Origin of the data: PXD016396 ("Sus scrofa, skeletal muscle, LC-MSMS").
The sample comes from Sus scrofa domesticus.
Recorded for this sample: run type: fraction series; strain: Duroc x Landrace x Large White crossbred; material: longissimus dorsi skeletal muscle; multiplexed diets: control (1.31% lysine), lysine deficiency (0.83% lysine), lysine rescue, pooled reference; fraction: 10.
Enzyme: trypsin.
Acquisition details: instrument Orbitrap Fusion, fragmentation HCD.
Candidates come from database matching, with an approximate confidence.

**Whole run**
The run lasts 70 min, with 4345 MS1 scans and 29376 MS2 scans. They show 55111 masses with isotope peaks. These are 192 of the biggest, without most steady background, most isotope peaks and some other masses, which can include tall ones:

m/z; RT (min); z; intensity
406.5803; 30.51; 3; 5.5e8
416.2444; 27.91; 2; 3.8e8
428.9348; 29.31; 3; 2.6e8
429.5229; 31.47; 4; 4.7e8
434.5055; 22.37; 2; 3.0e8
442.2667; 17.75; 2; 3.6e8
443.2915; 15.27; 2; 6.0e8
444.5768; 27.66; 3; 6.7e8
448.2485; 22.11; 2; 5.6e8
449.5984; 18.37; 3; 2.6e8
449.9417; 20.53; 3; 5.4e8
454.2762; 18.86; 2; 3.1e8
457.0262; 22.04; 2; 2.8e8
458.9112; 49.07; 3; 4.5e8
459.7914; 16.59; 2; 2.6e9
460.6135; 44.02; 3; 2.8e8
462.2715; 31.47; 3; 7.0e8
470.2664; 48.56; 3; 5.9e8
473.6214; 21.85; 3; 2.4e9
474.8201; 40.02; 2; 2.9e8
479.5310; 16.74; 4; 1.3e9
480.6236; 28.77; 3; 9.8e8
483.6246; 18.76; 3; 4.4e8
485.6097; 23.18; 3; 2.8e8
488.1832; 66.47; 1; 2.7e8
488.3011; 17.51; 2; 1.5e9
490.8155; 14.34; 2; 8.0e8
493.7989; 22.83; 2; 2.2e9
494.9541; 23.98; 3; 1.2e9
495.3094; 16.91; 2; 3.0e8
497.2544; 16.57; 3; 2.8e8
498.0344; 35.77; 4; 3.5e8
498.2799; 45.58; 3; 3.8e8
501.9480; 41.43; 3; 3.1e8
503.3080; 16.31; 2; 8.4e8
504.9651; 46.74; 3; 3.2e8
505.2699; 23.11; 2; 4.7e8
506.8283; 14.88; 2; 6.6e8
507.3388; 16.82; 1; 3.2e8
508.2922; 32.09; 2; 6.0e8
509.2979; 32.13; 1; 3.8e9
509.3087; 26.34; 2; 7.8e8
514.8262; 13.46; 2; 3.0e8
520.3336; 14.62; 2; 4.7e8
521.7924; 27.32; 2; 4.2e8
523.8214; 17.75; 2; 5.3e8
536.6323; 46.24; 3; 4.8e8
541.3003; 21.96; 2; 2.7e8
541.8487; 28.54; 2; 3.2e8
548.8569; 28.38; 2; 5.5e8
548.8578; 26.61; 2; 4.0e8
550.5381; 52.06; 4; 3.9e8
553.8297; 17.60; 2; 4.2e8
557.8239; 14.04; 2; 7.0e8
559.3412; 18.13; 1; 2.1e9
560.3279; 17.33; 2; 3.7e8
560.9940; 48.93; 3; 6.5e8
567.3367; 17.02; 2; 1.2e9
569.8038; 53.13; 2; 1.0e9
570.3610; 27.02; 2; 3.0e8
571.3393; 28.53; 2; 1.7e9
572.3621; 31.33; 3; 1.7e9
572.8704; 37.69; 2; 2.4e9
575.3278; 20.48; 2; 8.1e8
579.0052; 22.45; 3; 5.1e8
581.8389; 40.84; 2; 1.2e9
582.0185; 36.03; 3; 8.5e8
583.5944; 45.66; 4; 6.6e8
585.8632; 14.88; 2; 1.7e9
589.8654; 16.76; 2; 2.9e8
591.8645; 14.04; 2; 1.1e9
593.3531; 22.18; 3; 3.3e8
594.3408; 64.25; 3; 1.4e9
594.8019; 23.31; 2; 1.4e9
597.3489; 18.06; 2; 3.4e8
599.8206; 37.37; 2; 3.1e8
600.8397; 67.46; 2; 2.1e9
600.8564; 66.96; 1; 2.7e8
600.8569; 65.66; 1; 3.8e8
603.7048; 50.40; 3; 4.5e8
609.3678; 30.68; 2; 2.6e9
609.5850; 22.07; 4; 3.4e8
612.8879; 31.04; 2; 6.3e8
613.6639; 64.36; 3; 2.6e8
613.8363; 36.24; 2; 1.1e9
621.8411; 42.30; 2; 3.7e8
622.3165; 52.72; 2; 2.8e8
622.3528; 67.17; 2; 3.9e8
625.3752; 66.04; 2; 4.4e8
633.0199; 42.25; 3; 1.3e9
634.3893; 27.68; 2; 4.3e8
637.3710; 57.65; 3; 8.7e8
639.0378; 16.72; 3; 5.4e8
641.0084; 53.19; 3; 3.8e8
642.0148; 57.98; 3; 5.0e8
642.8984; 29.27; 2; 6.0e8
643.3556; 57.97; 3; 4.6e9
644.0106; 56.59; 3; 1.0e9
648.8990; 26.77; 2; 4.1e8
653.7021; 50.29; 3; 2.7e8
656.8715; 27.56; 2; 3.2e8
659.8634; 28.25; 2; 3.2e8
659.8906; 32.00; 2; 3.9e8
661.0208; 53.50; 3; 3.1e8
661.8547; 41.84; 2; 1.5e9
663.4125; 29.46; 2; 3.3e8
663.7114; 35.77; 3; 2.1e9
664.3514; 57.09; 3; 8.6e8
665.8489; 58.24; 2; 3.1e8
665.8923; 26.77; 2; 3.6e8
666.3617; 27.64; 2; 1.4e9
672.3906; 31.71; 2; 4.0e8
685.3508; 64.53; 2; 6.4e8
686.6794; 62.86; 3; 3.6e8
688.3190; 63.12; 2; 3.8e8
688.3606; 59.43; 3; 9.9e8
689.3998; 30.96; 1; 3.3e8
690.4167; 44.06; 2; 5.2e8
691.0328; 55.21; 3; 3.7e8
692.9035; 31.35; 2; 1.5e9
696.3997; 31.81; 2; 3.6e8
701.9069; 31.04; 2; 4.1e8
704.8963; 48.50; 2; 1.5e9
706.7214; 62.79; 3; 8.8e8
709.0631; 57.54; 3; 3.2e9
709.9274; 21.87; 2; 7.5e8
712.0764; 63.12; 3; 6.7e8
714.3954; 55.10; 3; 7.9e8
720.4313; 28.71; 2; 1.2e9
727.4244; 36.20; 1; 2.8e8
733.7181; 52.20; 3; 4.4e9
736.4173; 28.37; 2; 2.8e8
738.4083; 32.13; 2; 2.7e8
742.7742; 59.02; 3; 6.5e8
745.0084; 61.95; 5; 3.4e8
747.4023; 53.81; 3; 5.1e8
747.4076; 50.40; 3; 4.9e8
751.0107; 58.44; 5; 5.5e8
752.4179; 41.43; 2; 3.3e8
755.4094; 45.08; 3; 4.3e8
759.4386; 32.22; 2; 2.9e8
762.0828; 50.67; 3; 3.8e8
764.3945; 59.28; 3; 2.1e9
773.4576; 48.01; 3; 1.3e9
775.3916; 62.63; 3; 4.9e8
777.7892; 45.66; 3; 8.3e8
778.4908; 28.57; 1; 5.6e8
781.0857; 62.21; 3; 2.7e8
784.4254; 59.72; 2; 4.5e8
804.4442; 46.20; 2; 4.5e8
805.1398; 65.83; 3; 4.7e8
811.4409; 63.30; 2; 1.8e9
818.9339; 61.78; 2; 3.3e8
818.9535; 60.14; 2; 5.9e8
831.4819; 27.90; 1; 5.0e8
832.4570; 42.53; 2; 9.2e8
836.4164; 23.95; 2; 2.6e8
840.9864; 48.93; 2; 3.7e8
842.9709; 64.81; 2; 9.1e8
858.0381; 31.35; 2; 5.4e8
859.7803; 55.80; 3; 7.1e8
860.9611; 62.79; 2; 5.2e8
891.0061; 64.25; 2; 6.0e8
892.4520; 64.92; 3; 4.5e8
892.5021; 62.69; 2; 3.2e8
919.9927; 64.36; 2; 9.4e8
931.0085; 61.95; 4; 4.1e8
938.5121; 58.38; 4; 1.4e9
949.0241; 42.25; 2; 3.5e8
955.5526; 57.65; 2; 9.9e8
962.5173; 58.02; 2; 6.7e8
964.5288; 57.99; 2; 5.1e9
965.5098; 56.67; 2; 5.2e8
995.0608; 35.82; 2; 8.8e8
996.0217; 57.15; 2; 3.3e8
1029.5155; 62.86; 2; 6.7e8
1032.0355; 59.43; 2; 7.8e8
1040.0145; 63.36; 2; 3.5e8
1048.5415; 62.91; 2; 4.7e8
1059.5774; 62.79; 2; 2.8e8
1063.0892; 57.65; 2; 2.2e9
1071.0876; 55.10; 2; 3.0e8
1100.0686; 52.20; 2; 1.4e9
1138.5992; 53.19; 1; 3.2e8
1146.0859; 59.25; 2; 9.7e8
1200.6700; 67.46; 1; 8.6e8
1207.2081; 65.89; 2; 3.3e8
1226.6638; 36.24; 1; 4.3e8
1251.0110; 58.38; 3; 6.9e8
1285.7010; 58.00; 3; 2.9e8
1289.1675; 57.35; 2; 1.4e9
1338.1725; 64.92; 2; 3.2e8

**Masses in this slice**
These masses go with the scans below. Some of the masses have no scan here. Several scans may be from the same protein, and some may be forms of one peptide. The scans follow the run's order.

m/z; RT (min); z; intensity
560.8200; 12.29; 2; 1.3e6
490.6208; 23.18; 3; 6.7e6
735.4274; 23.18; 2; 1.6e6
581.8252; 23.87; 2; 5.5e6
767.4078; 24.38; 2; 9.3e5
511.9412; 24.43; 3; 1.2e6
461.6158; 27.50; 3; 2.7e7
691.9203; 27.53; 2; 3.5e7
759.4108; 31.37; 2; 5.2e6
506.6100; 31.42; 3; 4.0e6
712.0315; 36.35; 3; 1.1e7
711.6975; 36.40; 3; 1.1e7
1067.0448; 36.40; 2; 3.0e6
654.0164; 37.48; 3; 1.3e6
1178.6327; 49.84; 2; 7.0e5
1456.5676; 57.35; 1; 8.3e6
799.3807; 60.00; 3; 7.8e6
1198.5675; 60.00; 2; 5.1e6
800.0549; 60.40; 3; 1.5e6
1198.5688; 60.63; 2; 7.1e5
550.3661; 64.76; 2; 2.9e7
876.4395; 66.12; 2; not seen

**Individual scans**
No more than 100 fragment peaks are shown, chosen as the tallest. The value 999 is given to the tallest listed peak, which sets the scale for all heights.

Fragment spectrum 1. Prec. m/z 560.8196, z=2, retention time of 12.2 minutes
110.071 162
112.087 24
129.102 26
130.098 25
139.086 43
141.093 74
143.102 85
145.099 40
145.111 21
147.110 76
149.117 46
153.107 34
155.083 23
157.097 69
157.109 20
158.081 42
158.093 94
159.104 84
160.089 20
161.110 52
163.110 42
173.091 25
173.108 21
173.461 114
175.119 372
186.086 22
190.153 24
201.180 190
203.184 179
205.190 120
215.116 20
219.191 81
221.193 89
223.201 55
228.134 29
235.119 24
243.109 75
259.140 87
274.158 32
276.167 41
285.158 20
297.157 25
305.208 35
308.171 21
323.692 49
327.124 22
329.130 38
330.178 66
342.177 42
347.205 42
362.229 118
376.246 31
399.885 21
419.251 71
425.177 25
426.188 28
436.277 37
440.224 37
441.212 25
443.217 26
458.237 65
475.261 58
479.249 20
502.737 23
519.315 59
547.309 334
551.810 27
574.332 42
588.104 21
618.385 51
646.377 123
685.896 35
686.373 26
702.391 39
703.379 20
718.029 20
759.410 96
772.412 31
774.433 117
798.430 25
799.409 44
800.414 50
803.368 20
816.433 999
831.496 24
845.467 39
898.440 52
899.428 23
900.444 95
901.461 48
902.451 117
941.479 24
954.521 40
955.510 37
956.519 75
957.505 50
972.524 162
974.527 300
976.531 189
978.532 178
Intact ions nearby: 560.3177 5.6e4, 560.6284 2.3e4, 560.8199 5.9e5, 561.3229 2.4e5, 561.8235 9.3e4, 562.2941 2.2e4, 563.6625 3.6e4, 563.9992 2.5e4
Matched peaks: 112.087 -> immonium R-NH3; 157.109 -> y1-H2O; 158.093 -> y1-NH3; 175.119 -> y1; 259.140 -> y2-NH3; 276.167 -> y2; 330.178 -> y3-NH3; 347.205 -> y3; 362.229 -> b1; 419.251 -> b2; 458.237 -> y4-NH3; 475.261 -> y4; 519.315 -> a3; 547.309 -> b3; 551.810 -> p-H2O(2+); 574.332 -> y5; 618.385 -> a4; 646.377 -> b4; 702.391 -> y6; 759.410 -> y7; 774.433 -> b5; 845.467 -> b6
Ranked matches:
#1 (itraq8)-GGQVQATR - 99%
From: mRNA(cytosine(6666)) deaminase (APOBEC2, A0A8D0XF77)

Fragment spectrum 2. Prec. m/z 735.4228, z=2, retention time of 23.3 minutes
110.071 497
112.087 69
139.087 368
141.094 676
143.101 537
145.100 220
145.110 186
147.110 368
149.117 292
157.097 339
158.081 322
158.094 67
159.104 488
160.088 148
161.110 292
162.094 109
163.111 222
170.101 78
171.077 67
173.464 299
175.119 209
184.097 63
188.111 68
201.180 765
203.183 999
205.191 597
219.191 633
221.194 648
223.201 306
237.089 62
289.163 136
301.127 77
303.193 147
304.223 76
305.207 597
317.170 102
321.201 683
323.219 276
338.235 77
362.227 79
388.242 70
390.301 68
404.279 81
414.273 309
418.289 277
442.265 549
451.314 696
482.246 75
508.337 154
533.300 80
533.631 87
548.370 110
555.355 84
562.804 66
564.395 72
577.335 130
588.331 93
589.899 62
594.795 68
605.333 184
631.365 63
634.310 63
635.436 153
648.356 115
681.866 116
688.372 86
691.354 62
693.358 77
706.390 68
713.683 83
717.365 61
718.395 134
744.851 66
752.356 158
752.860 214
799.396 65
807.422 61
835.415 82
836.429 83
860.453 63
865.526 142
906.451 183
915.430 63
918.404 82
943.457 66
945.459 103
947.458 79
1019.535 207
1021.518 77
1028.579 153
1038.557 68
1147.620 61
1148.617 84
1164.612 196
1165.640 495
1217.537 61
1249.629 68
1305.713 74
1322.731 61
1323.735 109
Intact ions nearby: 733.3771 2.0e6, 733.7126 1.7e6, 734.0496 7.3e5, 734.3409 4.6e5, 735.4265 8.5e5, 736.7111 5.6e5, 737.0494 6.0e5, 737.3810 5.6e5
Matched peaks: 110.071 -> immonium H; 305.207 -> tag ion; 414.273 -> a1; 442.265 -> b1; 451.314 -> y1; 564.395 -> y2; 577.335 -> a2; 605.333 -> b2; 635.436 -> y3; 688.372 -> b3-H2O; 807.422 -> a4; 835.415 -> b4; 865.526 -> y5; 906.451 -> b5; 1019.535 -> b6; 1028.579 -> y6
Ranked matches:
#1 (itraq8)-HYTEAIK(itraq8) - 99%
From: Stress-induced-phosphoprotein 1 (STIP1, A0A0B8RZ32)

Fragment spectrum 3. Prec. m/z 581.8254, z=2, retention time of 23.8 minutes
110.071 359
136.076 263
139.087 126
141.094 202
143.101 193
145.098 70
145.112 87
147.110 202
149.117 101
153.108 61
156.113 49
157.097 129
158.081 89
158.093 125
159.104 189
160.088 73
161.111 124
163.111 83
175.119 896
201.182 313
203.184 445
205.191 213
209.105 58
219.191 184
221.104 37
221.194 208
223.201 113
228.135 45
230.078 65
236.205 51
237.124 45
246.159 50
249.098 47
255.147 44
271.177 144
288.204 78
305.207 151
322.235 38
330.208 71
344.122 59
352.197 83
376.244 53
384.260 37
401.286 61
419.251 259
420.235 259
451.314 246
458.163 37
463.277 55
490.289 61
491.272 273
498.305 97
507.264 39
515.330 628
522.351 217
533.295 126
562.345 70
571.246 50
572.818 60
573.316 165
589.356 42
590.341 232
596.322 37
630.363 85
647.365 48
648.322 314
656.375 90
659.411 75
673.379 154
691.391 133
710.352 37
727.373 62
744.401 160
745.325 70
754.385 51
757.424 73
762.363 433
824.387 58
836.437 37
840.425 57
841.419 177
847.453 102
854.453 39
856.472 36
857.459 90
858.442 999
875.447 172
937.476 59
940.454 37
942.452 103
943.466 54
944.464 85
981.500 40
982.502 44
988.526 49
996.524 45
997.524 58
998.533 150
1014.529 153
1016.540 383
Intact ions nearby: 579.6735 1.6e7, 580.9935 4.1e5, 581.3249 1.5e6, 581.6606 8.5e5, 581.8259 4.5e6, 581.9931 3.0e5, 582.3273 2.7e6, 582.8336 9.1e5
Matched peaks: 158.093 -> y1-NH3; 175.119 -> y1; 271.177 -> y2-NH3; 288.204 -> y2; 384.260 -> y3-NH3; 401.286 -> y3; 419.251 -> b1; 498.305 -> y4-NH3; 515.330 -> y4; 533.295 -> b2; 572.818 -> p-H2O(2+); 573.316 -> p-NH3(2+); 630.363 -> y5; 648.322 -> b3; 727.373 -> y6-NH3; 744.401 -> y6; 762.363 -> b4; 847.453 -> a5; 858.442 -> b5-NH3; 875.447 -> b5; 988.526 -> b6
Ranked matches:
#1 (itraq8)-NNDNLLR - 98%
From: F-actin-capping protein subunit alpha-2 (CAPZA2, Q29221) (or a close relative)

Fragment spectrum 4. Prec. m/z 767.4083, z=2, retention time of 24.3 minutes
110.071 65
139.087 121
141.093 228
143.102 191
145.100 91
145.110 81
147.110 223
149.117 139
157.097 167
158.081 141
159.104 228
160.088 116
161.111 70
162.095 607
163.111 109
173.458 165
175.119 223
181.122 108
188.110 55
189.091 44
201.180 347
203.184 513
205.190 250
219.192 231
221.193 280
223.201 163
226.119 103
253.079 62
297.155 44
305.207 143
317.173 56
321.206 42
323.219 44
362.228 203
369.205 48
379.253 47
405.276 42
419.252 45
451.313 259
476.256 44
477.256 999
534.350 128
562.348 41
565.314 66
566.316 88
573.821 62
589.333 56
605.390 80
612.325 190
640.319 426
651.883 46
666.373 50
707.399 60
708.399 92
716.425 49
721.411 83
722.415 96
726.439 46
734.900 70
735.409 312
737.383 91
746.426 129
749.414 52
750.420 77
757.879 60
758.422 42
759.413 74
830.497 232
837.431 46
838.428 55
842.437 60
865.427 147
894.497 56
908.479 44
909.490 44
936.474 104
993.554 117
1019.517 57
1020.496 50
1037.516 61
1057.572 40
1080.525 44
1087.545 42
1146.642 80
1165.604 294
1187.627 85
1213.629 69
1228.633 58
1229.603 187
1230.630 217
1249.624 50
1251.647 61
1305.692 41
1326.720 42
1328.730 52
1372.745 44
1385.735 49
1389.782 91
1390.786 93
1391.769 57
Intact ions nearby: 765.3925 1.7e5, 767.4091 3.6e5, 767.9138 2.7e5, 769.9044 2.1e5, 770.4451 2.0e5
Matched peaks: 297.155 -> int(PQA); 362.228 -> b1; 451.313 -> y1; 477.256 -> b2; 534.350 -> y2-CH4SO; 605.390 -> y3-CH4SO; 612.325 -> a3; 640.319 -> b3; 735.409 -> p-CH4SO(2+); 737.383 -> b4; 830.497 -> y5-CH4SO; 837.431 -> a5; 865.427 -> b5; 894.497 -> y5; 936.474 -> b6; 993.554 -> y6-CH4SO; 1057.572 -> y6
Ranked matches:
#1 (itraq8)-GDYPQAM(ox)K(itraq8) - 99%
From: Stress-induced-phosphoprotein 1 (STIP1, A0A0B8RZ32)

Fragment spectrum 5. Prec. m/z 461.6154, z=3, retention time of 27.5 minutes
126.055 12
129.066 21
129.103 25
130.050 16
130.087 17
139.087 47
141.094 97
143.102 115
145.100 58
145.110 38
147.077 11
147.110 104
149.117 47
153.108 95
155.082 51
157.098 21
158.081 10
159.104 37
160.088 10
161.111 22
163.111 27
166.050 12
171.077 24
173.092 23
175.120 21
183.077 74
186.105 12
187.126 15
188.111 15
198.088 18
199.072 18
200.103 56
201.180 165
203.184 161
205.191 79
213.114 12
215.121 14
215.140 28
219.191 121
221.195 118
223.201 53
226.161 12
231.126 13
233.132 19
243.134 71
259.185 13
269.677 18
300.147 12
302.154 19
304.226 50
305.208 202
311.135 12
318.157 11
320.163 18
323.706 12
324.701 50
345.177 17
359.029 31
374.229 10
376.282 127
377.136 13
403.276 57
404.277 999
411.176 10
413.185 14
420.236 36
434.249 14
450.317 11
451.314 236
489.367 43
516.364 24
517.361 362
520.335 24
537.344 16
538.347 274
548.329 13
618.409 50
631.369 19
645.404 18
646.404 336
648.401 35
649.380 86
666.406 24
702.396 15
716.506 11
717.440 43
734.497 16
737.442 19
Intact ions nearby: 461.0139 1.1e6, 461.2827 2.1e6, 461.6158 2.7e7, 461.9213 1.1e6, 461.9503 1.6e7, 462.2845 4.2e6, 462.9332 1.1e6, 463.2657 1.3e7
Matched peaks: 200.103 -> int(AQ); 215.140 -> int(IE-CO); 226.161 -> y1(2+); 243.134 -> int(IE); 269.677 -> y2(2+); 324.701 -> y3-H2O(2+); 376.282 -> a1; 404.277 -> b1; 451.314 -> y1; 489.367 -> a2; 517.361 -> b2; 520.335 -> y2-H2O; 538.347 -> y2; 618.409 -> a3; 646.404 -> b3; 648.401 -> y3-H2O; 649.380 -> y3-NH3; 666.406 -> y3; 717.440 -> b4; 737.442 -> y4
Ranked matches:
#1 (itraq8)-VIEAQSK(itraq8) - 99%
From: mRNA(cytosine(6666)) deaminase (APOBEC2, A0A8D0XF77)

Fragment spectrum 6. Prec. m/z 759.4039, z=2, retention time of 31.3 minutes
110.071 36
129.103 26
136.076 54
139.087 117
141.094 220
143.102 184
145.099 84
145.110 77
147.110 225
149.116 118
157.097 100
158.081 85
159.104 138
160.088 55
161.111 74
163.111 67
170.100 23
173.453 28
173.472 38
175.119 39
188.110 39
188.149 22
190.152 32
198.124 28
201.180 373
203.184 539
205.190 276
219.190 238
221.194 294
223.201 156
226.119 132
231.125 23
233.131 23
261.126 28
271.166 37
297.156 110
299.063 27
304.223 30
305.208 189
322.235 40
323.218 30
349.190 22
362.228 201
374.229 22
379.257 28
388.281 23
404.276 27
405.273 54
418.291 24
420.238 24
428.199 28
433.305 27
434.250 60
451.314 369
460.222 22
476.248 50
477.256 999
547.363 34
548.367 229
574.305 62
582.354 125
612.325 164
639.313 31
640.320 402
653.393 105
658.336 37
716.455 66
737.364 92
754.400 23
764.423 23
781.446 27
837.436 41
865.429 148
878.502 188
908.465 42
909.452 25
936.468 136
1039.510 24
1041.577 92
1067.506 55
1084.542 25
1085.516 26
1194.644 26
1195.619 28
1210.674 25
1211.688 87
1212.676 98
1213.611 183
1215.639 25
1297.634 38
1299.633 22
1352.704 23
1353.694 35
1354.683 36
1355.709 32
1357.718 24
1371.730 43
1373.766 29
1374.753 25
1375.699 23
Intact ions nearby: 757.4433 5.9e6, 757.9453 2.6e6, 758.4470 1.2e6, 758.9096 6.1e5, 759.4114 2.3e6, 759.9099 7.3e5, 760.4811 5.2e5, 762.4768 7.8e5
Relative to scan 4, the neutral mass is about 16.01 Da lighter. Recurring here: that scan's b1, b2, b3, b5, b6 and y1. Shifted by that mass: scan 4's y5 to 878.502, y6 to 1041.577.
Matched peaks: 136.076 -> immonium Y; 297.156 -> int(PQA); 305.208 -> tag ion; 362.228 -> b1; 433.305 -> y1-H2O; 451.314 -> y1; 477.256 -> b2; 582.354 -> y2; 612.325 -> a3; 640.320 -> b3; 653.393 -> y3; 737.364 -> b4; 764.423 -> y4-NH3; 781.446 -> y4; 837.436 -> a5; 865.429 -> b5; 878.502 -> y5; 936.468 -> b6; 1039.510 -> a7; 1041.577 -> y6; 1067.506 -> b7
Ranked matches:
#1 (itraq8)-GDYPQAMK(itraq8) - 90%
From: Stress-induced-phosphoprotein 1 (STIP1, A0A0B8RZ32)

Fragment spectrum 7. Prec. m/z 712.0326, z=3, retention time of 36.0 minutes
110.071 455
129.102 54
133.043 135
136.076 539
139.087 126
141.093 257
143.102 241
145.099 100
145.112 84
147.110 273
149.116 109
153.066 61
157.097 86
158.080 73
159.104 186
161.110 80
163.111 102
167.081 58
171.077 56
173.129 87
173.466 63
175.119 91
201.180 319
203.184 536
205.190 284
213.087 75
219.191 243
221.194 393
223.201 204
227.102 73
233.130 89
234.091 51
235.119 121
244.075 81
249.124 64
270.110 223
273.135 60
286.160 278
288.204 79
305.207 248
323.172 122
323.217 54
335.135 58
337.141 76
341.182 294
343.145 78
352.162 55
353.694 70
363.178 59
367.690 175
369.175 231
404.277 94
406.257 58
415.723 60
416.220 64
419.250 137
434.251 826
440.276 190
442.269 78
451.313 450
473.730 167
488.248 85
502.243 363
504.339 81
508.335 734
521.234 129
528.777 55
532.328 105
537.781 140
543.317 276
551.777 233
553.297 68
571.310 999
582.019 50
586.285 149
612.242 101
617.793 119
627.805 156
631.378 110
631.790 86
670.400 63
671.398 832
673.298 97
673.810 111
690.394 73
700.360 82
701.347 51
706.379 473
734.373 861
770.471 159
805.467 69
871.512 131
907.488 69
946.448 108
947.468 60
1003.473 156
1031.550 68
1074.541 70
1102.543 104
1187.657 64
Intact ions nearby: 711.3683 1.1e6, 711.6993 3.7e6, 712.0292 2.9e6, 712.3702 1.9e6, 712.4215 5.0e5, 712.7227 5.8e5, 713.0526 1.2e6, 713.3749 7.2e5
Matched peaks: 110.071 -> immonium H; 129.102 -> int(GV-CO); 133.043 -> immonium C(cam); 136.076 -> immonium Y; 157.097 -> int(GV); 213.087 -> int(PN(deam)); 286.160 -> b2(2+); 367.690 -> b3(2+); 369.175 -> int(PN(deam)GV); 406.257 -> a1; 416.220 -> b4(2+); 434.251 -> b1; 451.313 -> y1; 473.730 -> b5(2+); 502.243 -> b6(2+); 508.335 -> y2; 543.317 -> a2; 551.777 -> b7(2+); 553.297 -> b2-H2O; 571.310 -> b2; 631.790 -> b8(2+); 671.398 -> y3; 673.298 -> b9-H2O(2+); 673.810 -> b9-NH3(2+); 700.360 -> y10(2+); 706.379 -> a3; 734.373 -> b3; 770.471 -> y4; 871.512 -> y5; 946.448 -> b5; 1003.473 -> b6; 1031.550 -> y6; 1074.541 -> a7; 1102.543 -> b7; 1187.657 -> y8
Ranked matches:
#1 (itraq8)-EHYPN(deam)GVC(cam)TVYGK(itraq8) via the M+1 peak - 90%
From: F-actin-capping protein subunit alpha-2 (CAPZA2, Q29221)

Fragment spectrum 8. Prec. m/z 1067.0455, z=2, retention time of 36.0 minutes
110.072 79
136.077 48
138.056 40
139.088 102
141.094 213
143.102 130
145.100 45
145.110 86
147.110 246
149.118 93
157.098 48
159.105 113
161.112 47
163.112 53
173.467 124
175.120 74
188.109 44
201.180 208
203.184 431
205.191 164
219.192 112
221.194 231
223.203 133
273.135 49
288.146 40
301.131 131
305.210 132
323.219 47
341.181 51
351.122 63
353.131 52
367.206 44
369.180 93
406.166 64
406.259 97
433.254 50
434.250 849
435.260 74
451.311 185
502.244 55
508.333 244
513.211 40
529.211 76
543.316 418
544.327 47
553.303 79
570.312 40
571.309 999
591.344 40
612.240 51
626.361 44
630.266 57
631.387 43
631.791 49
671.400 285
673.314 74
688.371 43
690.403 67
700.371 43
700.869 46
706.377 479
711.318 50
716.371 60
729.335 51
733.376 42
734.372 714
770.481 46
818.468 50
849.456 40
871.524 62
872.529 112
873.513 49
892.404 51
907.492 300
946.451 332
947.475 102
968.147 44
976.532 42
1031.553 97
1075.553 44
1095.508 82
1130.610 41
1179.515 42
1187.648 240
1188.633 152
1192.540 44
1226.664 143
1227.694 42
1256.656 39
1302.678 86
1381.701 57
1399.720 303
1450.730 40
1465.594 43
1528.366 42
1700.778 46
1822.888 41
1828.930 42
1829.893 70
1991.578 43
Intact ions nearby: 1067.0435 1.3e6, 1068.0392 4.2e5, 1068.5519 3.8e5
Matched peaks: 110.072 -> immonium H; 136.077 -> immonium Y; 157.098 -> int(GV); 273.135 -> int(HY-CO); 301.131 -> int(HY); 305.210 -> tag ion; 406.259 -> a1; 434.250 -> b1; 451.311 -> y1; 502.244 -> b6(2+); 508.333 -> y2; 513.211 -> int(HYPN(deam)); 543.316 -> a2; 553.303 -> b2-H2O; 571.309 -> b2; 631.791 -> b8(2+); 671.400 -> y3; 673.314 -> b9-H2O(2+); 700.371 -> y10(2+); 700.869 -> y10(2+) iso1; 706.377 -> a3; 716.371 -> b3-H2O; 734.372 -> b3; 770.481 -> y4; 871.524 -> y5; 946.451 -> b5; 1031.553 -> y6; 1130.610 -> y7; 1187.648 -> y8; 1302.678 -> y9; 1381.701 -> y10-H2O; 1399.720 -> y10
Ranked matches:
#1 (itraq8)-EHYPN(deam)GVC(cam)TVYGK(itraq8) - 99%
From: F-actin-capping protein subunit alpha-2 (CAPZA2, Q29221)

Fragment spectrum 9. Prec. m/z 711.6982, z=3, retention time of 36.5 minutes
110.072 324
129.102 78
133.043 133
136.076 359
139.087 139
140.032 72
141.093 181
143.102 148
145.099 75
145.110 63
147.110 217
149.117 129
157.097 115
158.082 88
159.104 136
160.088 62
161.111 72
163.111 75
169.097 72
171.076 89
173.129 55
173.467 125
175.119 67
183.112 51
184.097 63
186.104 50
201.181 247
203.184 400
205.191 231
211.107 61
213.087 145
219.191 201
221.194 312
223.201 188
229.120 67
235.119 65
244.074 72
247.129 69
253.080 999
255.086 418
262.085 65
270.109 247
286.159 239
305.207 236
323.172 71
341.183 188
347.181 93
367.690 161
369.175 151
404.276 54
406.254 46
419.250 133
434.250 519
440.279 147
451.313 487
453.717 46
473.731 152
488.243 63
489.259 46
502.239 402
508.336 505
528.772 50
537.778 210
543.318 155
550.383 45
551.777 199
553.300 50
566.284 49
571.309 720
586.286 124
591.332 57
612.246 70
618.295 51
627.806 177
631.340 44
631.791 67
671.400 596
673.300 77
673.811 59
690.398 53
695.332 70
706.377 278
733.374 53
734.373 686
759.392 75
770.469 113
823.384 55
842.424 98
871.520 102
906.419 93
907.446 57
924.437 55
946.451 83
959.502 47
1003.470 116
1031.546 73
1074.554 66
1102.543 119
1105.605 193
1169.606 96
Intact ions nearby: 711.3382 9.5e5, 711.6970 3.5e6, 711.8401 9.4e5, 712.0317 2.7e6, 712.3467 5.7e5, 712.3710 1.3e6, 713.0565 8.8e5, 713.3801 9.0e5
The same neutral mass as scan 8, in a different charge state and at about the same time. The peaks in common include scan 8's b6(2+), b8(2+), y1, y2, y3, y4, y5 and y6.
Matched peaks: 110.072 -> immonium H; 129.102 -> int(GV-CO); 133.043 -> immonium C(cam); 136.076 -> immonium Y; 157.097 -> int(GV); 213.087 -> int(PN(deam)); 244.074 -> int(C(cam)T-H2O); 262.085 -> int(C(cam)T); 270.109 -> int(PN(deam)G); 286.159 -> b2(2+); 367.690 -> b3(2+); 369.175 -> int(PN(deam)GV); 406.254 -> a1; 434.250 -> b1; 451.313 -> y1; 473.731 -> b5(2+); 502.239 -> b6(2+); 508.336 -> y2; 543.318 -> a2; 551.777 -> b7(2+); 553.300 -> b2-H2O; 571.309 -> b2; 631.791 -> b8(2+); 671.400 -> y3; 673.300 -> b9-H2O(2+); 706.377 -> a3; 734.373 -> b3; 770.469 -> y4; 871.520 -> y5; 946.451 -> b5; 1003.470 -> b6; 1031.546 -> y6; 1102.543 -> b7; 1169.606 -> y8-H2O
Ranked matches:
#1 (itraq8)-EHYPN(deam)GVC(cam)TVYGK(itraq8) - 95%
From: F-actin-capping protein subunit alpha-2 (CAPZA2, Q29221)

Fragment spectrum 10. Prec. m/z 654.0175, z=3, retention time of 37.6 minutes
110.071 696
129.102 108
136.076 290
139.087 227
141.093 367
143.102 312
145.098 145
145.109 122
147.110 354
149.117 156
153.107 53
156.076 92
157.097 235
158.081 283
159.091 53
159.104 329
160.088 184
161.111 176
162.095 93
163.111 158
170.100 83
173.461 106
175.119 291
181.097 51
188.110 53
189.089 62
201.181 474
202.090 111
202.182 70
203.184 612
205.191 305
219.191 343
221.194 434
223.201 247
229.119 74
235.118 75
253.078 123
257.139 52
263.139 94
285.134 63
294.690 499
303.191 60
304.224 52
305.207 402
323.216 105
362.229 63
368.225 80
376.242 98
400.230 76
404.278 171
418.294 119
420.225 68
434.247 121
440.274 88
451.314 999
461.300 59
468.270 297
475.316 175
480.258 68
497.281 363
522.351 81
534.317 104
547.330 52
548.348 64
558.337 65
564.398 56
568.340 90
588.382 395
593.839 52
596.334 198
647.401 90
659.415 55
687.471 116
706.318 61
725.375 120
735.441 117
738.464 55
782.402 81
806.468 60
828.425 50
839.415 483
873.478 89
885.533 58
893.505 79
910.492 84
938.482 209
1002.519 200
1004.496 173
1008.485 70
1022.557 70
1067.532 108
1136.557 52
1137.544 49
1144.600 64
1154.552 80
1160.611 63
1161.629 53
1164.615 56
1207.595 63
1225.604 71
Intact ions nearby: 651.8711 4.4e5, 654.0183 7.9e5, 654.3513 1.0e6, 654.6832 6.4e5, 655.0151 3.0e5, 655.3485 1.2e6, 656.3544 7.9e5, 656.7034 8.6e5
Matched peaks: 110.071 -> immonium H; 136.076 -> immonium Y; 294.690 -> y2(2+); 368.225 -> y3(2+); 440.274 -> a1; 451.314 -> y1; 468.270 -> b1; 568.340 -> a2; 588.382 -> y2; 596.334 -> b2; 725.375 -> b3; 735.441 -> y3; 782.402 -> b4; 806.468 -> y4; 839.415 -> b5; 893.505 -> y5; 910.492 -> a6; 938.482 -> b6; 1022.557 -> y6; 1067.532 -> b7; 1136.557 -> b8-H2O; 1137.544 -> b8-NH3; 1154.552 -> b8; 1160.611 -> y8-H2O; 1161.629 -> y8-NH3; 1207.595 -> b9-H2O; 1225.604 -> b9
Ranked matches:
#1 (itraq8)-YQEGGVESAFHK(itraq8) - 99%
From: Macrophage-capping protein (CAPG, A0A8D1VIE7)

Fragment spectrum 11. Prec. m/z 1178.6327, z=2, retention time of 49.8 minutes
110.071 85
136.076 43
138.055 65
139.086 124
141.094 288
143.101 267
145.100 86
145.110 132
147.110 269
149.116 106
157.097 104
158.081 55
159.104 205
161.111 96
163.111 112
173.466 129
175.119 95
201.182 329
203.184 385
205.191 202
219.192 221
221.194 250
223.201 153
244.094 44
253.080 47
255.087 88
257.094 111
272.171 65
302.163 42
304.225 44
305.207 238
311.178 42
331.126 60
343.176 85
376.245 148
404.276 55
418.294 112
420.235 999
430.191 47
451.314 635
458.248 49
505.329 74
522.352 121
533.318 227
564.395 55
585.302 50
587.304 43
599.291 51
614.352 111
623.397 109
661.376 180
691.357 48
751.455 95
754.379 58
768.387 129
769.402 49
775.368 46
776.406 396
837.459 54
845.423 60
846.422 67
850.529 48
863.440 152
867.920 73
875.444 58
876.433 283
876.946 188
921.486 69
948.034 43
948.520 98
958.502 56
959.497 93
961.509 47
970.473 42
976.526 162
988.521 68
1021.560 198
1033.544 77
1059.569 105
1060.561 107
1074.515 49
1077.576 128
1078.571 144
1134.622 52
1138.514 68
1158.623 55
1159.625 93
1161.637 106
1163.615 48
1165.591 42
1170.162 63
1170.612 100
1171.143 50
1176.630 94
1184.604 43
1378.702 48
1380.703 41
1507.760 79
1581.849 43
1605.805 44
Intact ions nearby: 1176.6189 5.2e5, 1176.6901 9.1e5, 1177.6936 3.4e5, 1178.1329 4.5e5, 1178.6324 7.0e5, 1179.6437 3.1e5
Matched peaks: 305.207 -> tag ion; 420.235 -> b1; 430.191 -> int(VSNE); 451.314 -> y1; 505.329 -> a2; 522.352 -> y2; 533.318 -> b2; 623.397 -> y3; 661.376 -> b3; 751.455 -> y4; 776.406 -> b4; 845.423 -> b5-H2O; 846.422 -> b5-NH3; 850.529 -> y5; 863.440 -> b5; 948.520 -> a6; 958.502 -> b6-H2O; 959.497 -> b6-NH3; 976.526 -> b6; 1059.569 -> b7-H2O; 1077.576 -> b7; 1078.571 -> b7 iso1; 1158.623 -> b8-H2O; 1163.615 -> y8-NH3; 1176.630 -> b8; 1605.805 -> b12
Ranked matches:
#1 (itraq8)-DIQDSLTVSNEVQTAK(itraq8) - 99%
From: F-actin-capping protein subunit alpha-2 (CAPZA2, Q29221)

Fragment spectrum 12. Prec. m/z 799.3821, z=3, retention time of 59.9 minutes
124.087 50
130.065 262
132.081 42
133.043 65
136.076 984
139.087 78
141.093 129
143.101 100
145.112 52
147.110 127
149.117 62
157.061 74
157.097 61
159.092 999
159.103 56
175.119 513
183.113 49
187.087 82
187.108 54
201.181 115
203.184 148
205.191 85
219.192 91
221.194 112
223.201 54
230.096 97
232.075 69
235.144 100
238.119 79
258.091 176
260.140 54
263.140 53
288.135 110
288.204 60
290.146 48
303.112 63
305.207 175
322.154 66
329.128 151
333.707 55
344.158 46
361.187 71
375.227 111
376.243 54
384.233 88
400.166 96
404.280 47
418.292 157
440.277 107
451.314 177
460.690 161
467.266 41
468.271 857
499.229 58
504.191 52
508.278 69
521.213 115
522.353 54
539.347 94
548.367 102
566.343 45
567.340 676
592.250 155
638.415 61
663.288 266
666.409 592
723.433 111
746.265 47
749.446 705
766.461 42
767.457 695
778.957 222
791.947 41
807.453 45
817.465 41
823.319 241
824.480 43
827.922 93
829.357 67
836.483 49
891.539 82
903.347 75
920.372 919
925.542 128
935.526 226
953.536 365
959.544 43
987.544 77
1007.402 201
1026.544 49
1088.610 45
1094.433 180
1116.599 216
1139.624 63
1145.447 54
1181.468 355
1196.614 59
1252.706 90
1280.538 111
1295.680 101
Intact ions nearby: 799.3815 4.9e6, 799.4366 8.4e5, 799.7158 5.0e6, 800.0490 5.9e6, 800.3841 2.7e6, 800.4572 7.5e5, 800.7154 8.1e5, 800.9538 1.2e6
Matched peaks: 133.043 -> immonium C(cam); 136.076 -> immonium Y; 159.092 -> immonium W; 175.119 -> y1; 187.108 -> int(VS); 230.096 -> int(PC(cam)-CO); 232.075 -> int(C(cam)A); 235.144 -> int(YV-CO); 258.091 -> int(PC(cam)); 260.140 -> int(TW-CO); 263.140 -> int(YV); 288.135 -> int(TW); 290.146 -> y2; 303.112 -> int(C(cam)AA); 329.128 -> int(PC(cam)A); 344.158 -> y3-NH3; 361.187 -> y3; 400.166 -> int(PC(cam)AA); 440.277 -> a1; 460.690 -> y8(2+); 468.271 -> b1; 504.191 -> y4-NH3; 521.213 -> y4; 539.347 -> a2; 567.340 -> b2; 592.250 -> y5; 638.415 -> a3; 663.288 -> y6; 666.409 -> b3; 749.446 -> b4-H2O; 767.457 -> b4; 823.319 -> y7; 903.347 -> y8-NH3; 920.372 -> y8; 925.542 -> a5; 935.526 -> b5-H2O; 953.536 -> b5; 1007.402 -> y9; 1088.610 -> a6; 1094.433 -> y10; 1116.599 -> b6; 1181.468 -> y11; 1280.538 -> y12
Ranked matches:
#1 (itraq8)-YVVTWYVSSSPC(cam)AAC(cam)ADR - 99%
From: mRNA(cytosine(6666)) deaminase (APOBEC2, A0A8D0XF77)

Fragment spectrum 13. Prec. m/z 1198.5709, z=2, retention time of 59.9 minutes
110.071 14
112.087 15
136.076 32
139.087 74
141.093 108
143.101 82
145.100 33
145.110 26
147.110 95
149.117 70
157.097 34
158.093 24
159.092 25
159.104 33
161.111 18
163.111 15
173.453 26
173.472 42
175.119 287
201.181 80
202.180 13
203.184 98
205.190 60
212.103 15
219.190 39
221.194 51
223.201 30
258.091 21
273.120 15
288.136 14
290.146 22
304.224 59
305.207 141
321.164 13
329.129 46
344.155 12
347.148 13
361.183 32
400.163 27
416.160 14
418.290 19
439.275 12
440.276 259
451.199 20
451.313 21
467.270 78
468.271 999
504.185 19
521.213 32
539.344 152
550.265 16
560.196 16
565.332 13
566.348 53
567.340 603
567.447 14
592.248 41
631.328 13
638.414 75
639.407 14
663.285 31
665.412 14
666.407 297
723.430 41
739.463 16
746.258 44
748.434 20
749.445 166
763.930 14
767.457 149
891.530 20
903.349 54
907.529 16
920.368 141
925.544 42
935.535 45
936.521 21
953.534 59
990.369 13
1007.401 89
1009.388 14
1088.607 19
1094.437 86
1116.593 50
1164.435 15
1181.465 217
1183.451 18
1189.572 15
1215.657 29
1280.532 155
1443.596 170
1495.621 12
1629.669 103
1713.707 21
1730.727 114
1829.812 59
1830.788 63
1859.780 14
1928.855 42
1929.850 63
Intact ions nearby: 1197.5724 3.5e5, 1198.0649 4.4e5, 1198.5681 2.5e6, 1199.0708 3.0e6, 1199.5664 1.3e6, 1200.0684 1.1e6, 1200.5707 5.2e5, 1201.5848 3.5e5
The same neutral mass as scan 12, at another charge and at about the same time. Shared peaks include scan 12's y4, y5, y6, y8, y9, y10, y11 and y12.
Matched peaks: 112.087 -> immonium R-NH3; 136.076 -> immonium Y; 158.093 -> y1-NH3; 159.092 -> immonium W; 175.119 -> y1; 258.091 -> int(PC(cam)); 273.120 -> y2-NH3; 288.136 -> int(TW); 290.146 -> y2; 329.129 -> int(PC(cam)A); 344.155 -> y3-NH3; 361.183 -> y3; 400.163 -> int(PC(cam)AA); 416.160 -> int(SPC(cam)A); 440.276 -> a1; 451.199 -> int(TWY); 468.271 -> b1; 504.185 -> y4-NH3; 521.213 -> y4; 539.344 -> a2; 550.265 -> int(VTWY); 560.196 -> int(PC(cam)AAC(cam)); 567.340 -> b2; 592.248 -> y5; 638.414 -> a3; 663.285 -> y6; 666.407 -> b3; 739.463 -> a4; 749.445 -> b4-H2O; 767.457 -> b4; 903.349 -> y8-NH3; 920.368 -> y8; 925.544 -> a5; 935.535 -> b5-H2O; 953.534 -> b5; 990.369 -> y9-NH3; 1007.401 -> y9; 1088.607 -> a6; 1094.437 -> y10; 1116.593 -> b6; 1164.435 -> y11-NH3; 1181.465 -> y11; 1189.572 -> p-H2O(2+); 1215.657 -> b7; 1280.532 -> y12; 1443.596 -> y13; 1629.669 -> y14; 1713.707 -> y15-NH3; 1730.727 -> y15; 1829.812 -> y16; 1928.855 -> y17; 1929.850 -> y17 iso1
Ranked matches:
#1 (itraq8)-YVVTWYVSSSPC(cam)AAC(cam)ADR - 99%
From: mRNA(cytosine(6666)) deaminase (APOBEC2, A0A8D0XF77)

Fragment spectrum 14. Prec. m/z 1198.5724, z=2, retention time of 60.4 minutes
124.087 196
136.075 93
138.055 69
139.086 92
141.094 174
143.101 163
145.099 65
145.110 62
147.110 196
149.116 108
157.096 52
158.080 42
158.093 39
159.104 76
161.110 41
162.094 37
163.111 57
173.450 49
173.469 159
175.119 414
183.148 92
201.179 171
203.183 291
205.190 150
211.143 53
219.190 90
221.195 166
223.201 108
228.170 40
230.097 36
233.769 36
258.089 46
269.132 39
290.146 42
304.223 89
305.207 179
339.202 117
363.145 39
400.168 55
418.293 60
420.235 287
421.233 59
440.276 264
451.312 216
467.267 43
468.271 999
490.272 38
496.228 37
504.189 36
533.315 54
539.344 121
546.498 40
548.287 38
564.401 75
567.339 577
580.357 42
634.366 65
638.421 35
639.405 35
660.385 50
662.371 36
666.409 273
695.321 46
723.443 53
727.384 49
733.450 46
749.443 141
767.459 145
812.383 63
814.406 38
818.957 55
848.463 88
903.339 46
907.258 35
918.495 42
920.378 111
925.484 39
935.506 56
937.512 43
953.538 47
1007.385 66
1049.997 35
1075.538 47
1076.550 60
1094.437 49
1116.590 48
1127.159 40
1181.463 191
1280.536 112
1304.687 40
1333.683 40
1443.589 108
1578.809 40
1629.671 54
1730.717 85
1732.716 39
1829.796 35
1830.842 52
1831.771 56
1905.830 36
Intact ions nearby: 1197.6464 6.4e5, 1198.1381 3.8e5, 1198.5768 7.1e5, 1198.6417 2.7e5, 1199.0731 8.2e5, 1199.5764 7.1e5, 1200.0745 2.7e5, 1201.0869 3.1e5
Same precursor as scan 13 and at about the same time. Recurring here: scan 13's y9, y10, y11, y12, y13, y14, y15 and y16.
Matched peaks: 136.075 -> immonium Y; 158.093 -> y1-NH3; 175.119 -> y1; 230.097 -> int(PC(cam)-CO); 258.089 -> int(PC(cam)); 290.146 -> y2; 440.276 -> a1; 468.271 -> b1; 504.189 -> y4-NH3; 539.344 -> a2; 567.339 -> b2; 638.421 -> a3; 666.409 -> b3; 749.443 -> b4-H2O; 767.459 -> b4; 903.339 -> y8-NH3; 920.378 -> y8; 953.538 -> b5; 1007.385 -> y9; 1094.437 -> y10; 1116.590 -> b6; 1181.463 -> y11; 1280.536 -> y12; 1443.589 -> y13; 1629.671 -> y14; 1730.717 -> y15; 1829.796 -> y16
Ranked matches:
#1 (itraq8)-YVVTWYVSSSPC(cam)AAC(cam)ADR - 99%
From: mRNA(cytosine(6666)) deaminase (APOBEC2, A0A8D0XF77)

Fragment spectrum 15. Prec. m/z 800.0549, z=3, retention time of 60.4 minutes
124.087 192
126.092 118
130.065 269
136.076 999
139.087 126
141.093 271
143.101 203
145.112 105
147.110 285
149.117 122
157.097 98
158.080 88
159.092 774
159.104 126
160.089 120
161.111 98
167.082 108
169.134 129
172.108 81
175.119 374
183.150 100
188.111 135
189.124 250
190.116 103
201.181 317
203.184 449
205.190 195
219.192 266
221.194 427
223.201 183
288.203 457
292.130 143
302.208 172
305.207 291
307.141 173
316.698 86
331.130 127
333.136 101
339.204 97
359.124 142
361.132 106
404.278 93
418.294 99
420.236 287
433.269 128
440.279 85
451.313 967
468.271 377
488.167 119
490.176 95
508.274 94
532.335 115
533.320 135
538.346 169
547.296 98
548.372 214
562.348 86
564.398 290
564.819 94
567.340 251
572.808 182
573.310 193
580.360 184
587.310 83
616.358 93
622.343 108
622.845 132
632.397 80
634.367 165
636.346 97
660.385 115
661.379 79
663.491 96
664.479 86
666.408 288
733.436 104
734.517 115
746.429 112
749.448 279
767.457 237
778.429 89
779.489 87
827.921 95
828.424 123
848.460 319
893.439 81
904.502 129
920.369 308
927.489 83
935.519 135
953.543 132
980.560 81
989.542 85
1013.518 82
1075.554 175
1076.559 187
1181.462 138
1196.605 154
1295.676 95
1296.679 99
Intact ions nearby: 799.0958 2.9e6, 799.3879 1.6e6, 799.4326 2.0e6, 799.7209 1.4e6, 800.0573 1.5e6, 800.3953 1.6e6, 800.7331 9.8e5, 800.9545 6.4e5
Matched peaks: 136.076 -> immonium Y; 159.092 -> immonium W; 175.119 -> y1; 440.279 -> a1; 468.271 -> b1; 567.340 -> b2; 666.408 -> b3; 749.448 -> b4-H2O; 767.457 -> b4; 920.369 -> y8; 935.519 -> b5-H2O; 953.543 -> b5; 1181.462 -> y11
Ranked matches:
#1 (itraq8)-YVVTWYVSSSPC(cam)AAC(cam)ADR via the M+2 peak - 70%
From: mRNA(cytosine(6666)) deaminase (APOBEC2, A0A8D0XF77), if the peptide is right

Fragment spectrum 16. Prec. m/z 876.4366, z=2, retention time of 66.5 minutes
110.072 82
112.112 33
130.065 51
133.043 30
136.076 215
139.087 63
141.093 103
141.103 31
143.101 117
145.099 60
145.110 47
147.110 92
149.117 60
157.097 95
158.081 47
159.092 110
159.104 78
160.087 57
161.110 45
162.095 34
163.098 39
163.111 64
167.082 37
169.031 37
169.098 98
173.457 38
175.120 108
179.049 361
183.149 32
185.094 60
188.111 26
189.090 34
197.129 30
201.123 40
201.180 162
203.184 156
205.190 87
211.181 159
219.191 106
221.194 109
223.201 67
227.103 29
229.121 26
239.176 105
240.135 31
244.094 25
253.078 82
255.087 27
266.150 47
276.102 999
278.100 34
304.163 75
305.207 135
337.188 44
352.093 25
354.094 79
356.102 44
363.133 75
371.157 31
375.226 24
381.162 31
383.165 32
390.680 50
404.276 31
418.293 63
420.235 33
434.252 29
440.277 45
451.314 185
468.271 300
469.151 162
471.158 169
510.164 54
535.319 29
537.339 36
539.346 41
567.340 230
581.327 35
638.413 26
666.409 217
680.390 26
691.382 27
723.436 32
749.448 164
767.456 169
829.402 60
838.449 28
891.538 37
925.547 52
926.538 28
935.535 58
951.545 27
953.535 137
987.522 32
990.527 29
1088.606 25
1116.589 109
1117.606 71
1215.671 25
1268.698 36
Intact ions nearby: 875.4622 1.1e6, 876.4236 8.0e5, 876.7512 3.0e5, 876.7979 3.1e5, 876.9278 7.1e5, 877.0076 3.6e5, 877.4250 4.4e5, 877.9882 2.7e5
Against scan 12, this peptide measures about 644.27 Da lighter. The peaks in common include that scan's b1, b2, b3, b4, b5 and b6. Moved by the same mass: that scan's y7 to 179.049 (y1 here), y8 to 276.102 (y2 here), y9 to 363.133 (y3 here).
Matched peaks: 133.043 -> immonium C(cam); 136.076 -> immonium Y; 159.092 -> immonium W; 179.049 -> y1; 276.102 -> y2; 363.133 -> y3; 440.277 -> a1; 468.271 -> b1; 539.346 -> a2; 567.340 -> b2; 638.413 -> a3; 666.409 -> b3; 749.448 -> b4-H2O; 767.456 -> b4; 935.535 -> b5-H2O; 953.535 -> b5; 1088.606 -> a6; 1116.589 -> b6; 1215.671 -> b7
Ranked matches:
#1 (itraq8)-YVVTWYVSSSPC(cam) - 99%
From: mRNA(cytosine(6666)) deaminase (APOBEC2, A0A8D0XF77)

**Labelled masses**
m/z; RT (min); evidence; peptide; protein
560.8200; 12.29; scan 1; (itraq8)-GGQVQATR; APOBEC2
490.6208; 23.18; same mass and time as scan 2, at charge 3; (itraq8)-HYTEAIK(itraq8); STIP1
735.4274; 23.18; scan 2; (itraq8)-HYTEAIK(itraq8); STIP1
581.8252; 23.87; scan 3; (itraq8)-NNDNLLR; CAPZA2 (or a close relative)
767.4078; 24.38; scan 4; (itraq8)-GDYPQAM(ox)K(itraq8); STIP1
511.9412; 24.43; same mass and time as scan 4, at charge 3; (itraq8)-GDYPQAM(ox)K(itraq8); STIP1
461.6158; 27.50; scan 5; (itraq8)-VIEAQSK(itraq8); APOBEC2
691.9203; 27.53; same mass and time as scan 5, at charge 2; (itraq8)-VIEAQSK(itraq8); APOBEC2
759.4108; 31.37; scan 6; (itraq8)-GDYPQAMK(itraq8); STIP1
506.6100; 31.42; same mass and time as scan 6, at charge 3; (itraq8)-GDYPQAMK(itraq8); STIP1
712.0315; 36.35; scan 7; (itraq8)-EHYPN(deam)GVC(cam)TVYGK(itraq8) via the M+1 peak; CAPZA2
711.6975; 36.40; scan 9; (itraq8)-EHYPN(deam)GVC(cam)TVYGK(itraq8); CAPZA2
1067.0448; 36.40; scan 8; (itraq8)-EHYPN(deam)GVC(cam)TVYGK(itraq8); CAPZA2
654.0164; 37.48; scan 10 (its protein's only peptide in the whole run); (itraq8)-YQEGGVESAFHK(itraq8); CAPG (rests on one peptide)
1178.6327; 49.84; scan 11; (itraq8)-DIQDSLTVSNEVQTAK(itraq8); CAPZA2
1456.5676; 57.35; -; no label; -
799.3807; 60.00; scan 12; (itraq8)-YVVTWYVSSSPC(cam)AAC(cam)ADR; APOBEC2
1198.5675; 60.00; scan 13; (itraq8)-YVVTWYVSSSPC(cam)AAC(cam)ADR; APOBEC2
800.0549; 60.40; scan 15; (itraq8)-YVVTWYVSSSPC(cam)AAC(cam)ADR via the M+2 peak (uncertain); APOBEC2, if the peptide is right
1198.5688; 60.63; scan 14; (itraq8)-YVVTWYVSSSPC(cam)AAC(cam)ADR; APOBEC2
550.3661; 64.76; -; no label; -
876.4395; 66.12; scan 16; (itraq8)-YVVTWYVSSSPC(cam); APOBEC2

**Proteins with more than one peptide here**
- Scans 1, 5, 12, 13, 14 and 16: 4 peptides of mRNA(cytosine(6666)) deaminase (APOBEC2, A0A8D0XF77). These scans cover residues 73-87 and 117-134 of its 224 residues. Scan 15 may belong here too.
- Scans 2, 4 and 6: 2 peptides of Stress-induced-phosphoprotein 1 (STIP1, A0A0B8RZ32). These scans cover residues 374-388 of its 543 residues.
- Scans 3, 7, 8, 9 and 11: 3 peptides of F-actin-capping protein subunit alpha-2 (CAPZA2, Q29221). These scans cover residues 41-47, 134-146 and 211-226 of its 286 residues. 1 of the peptides could also come from a close relative.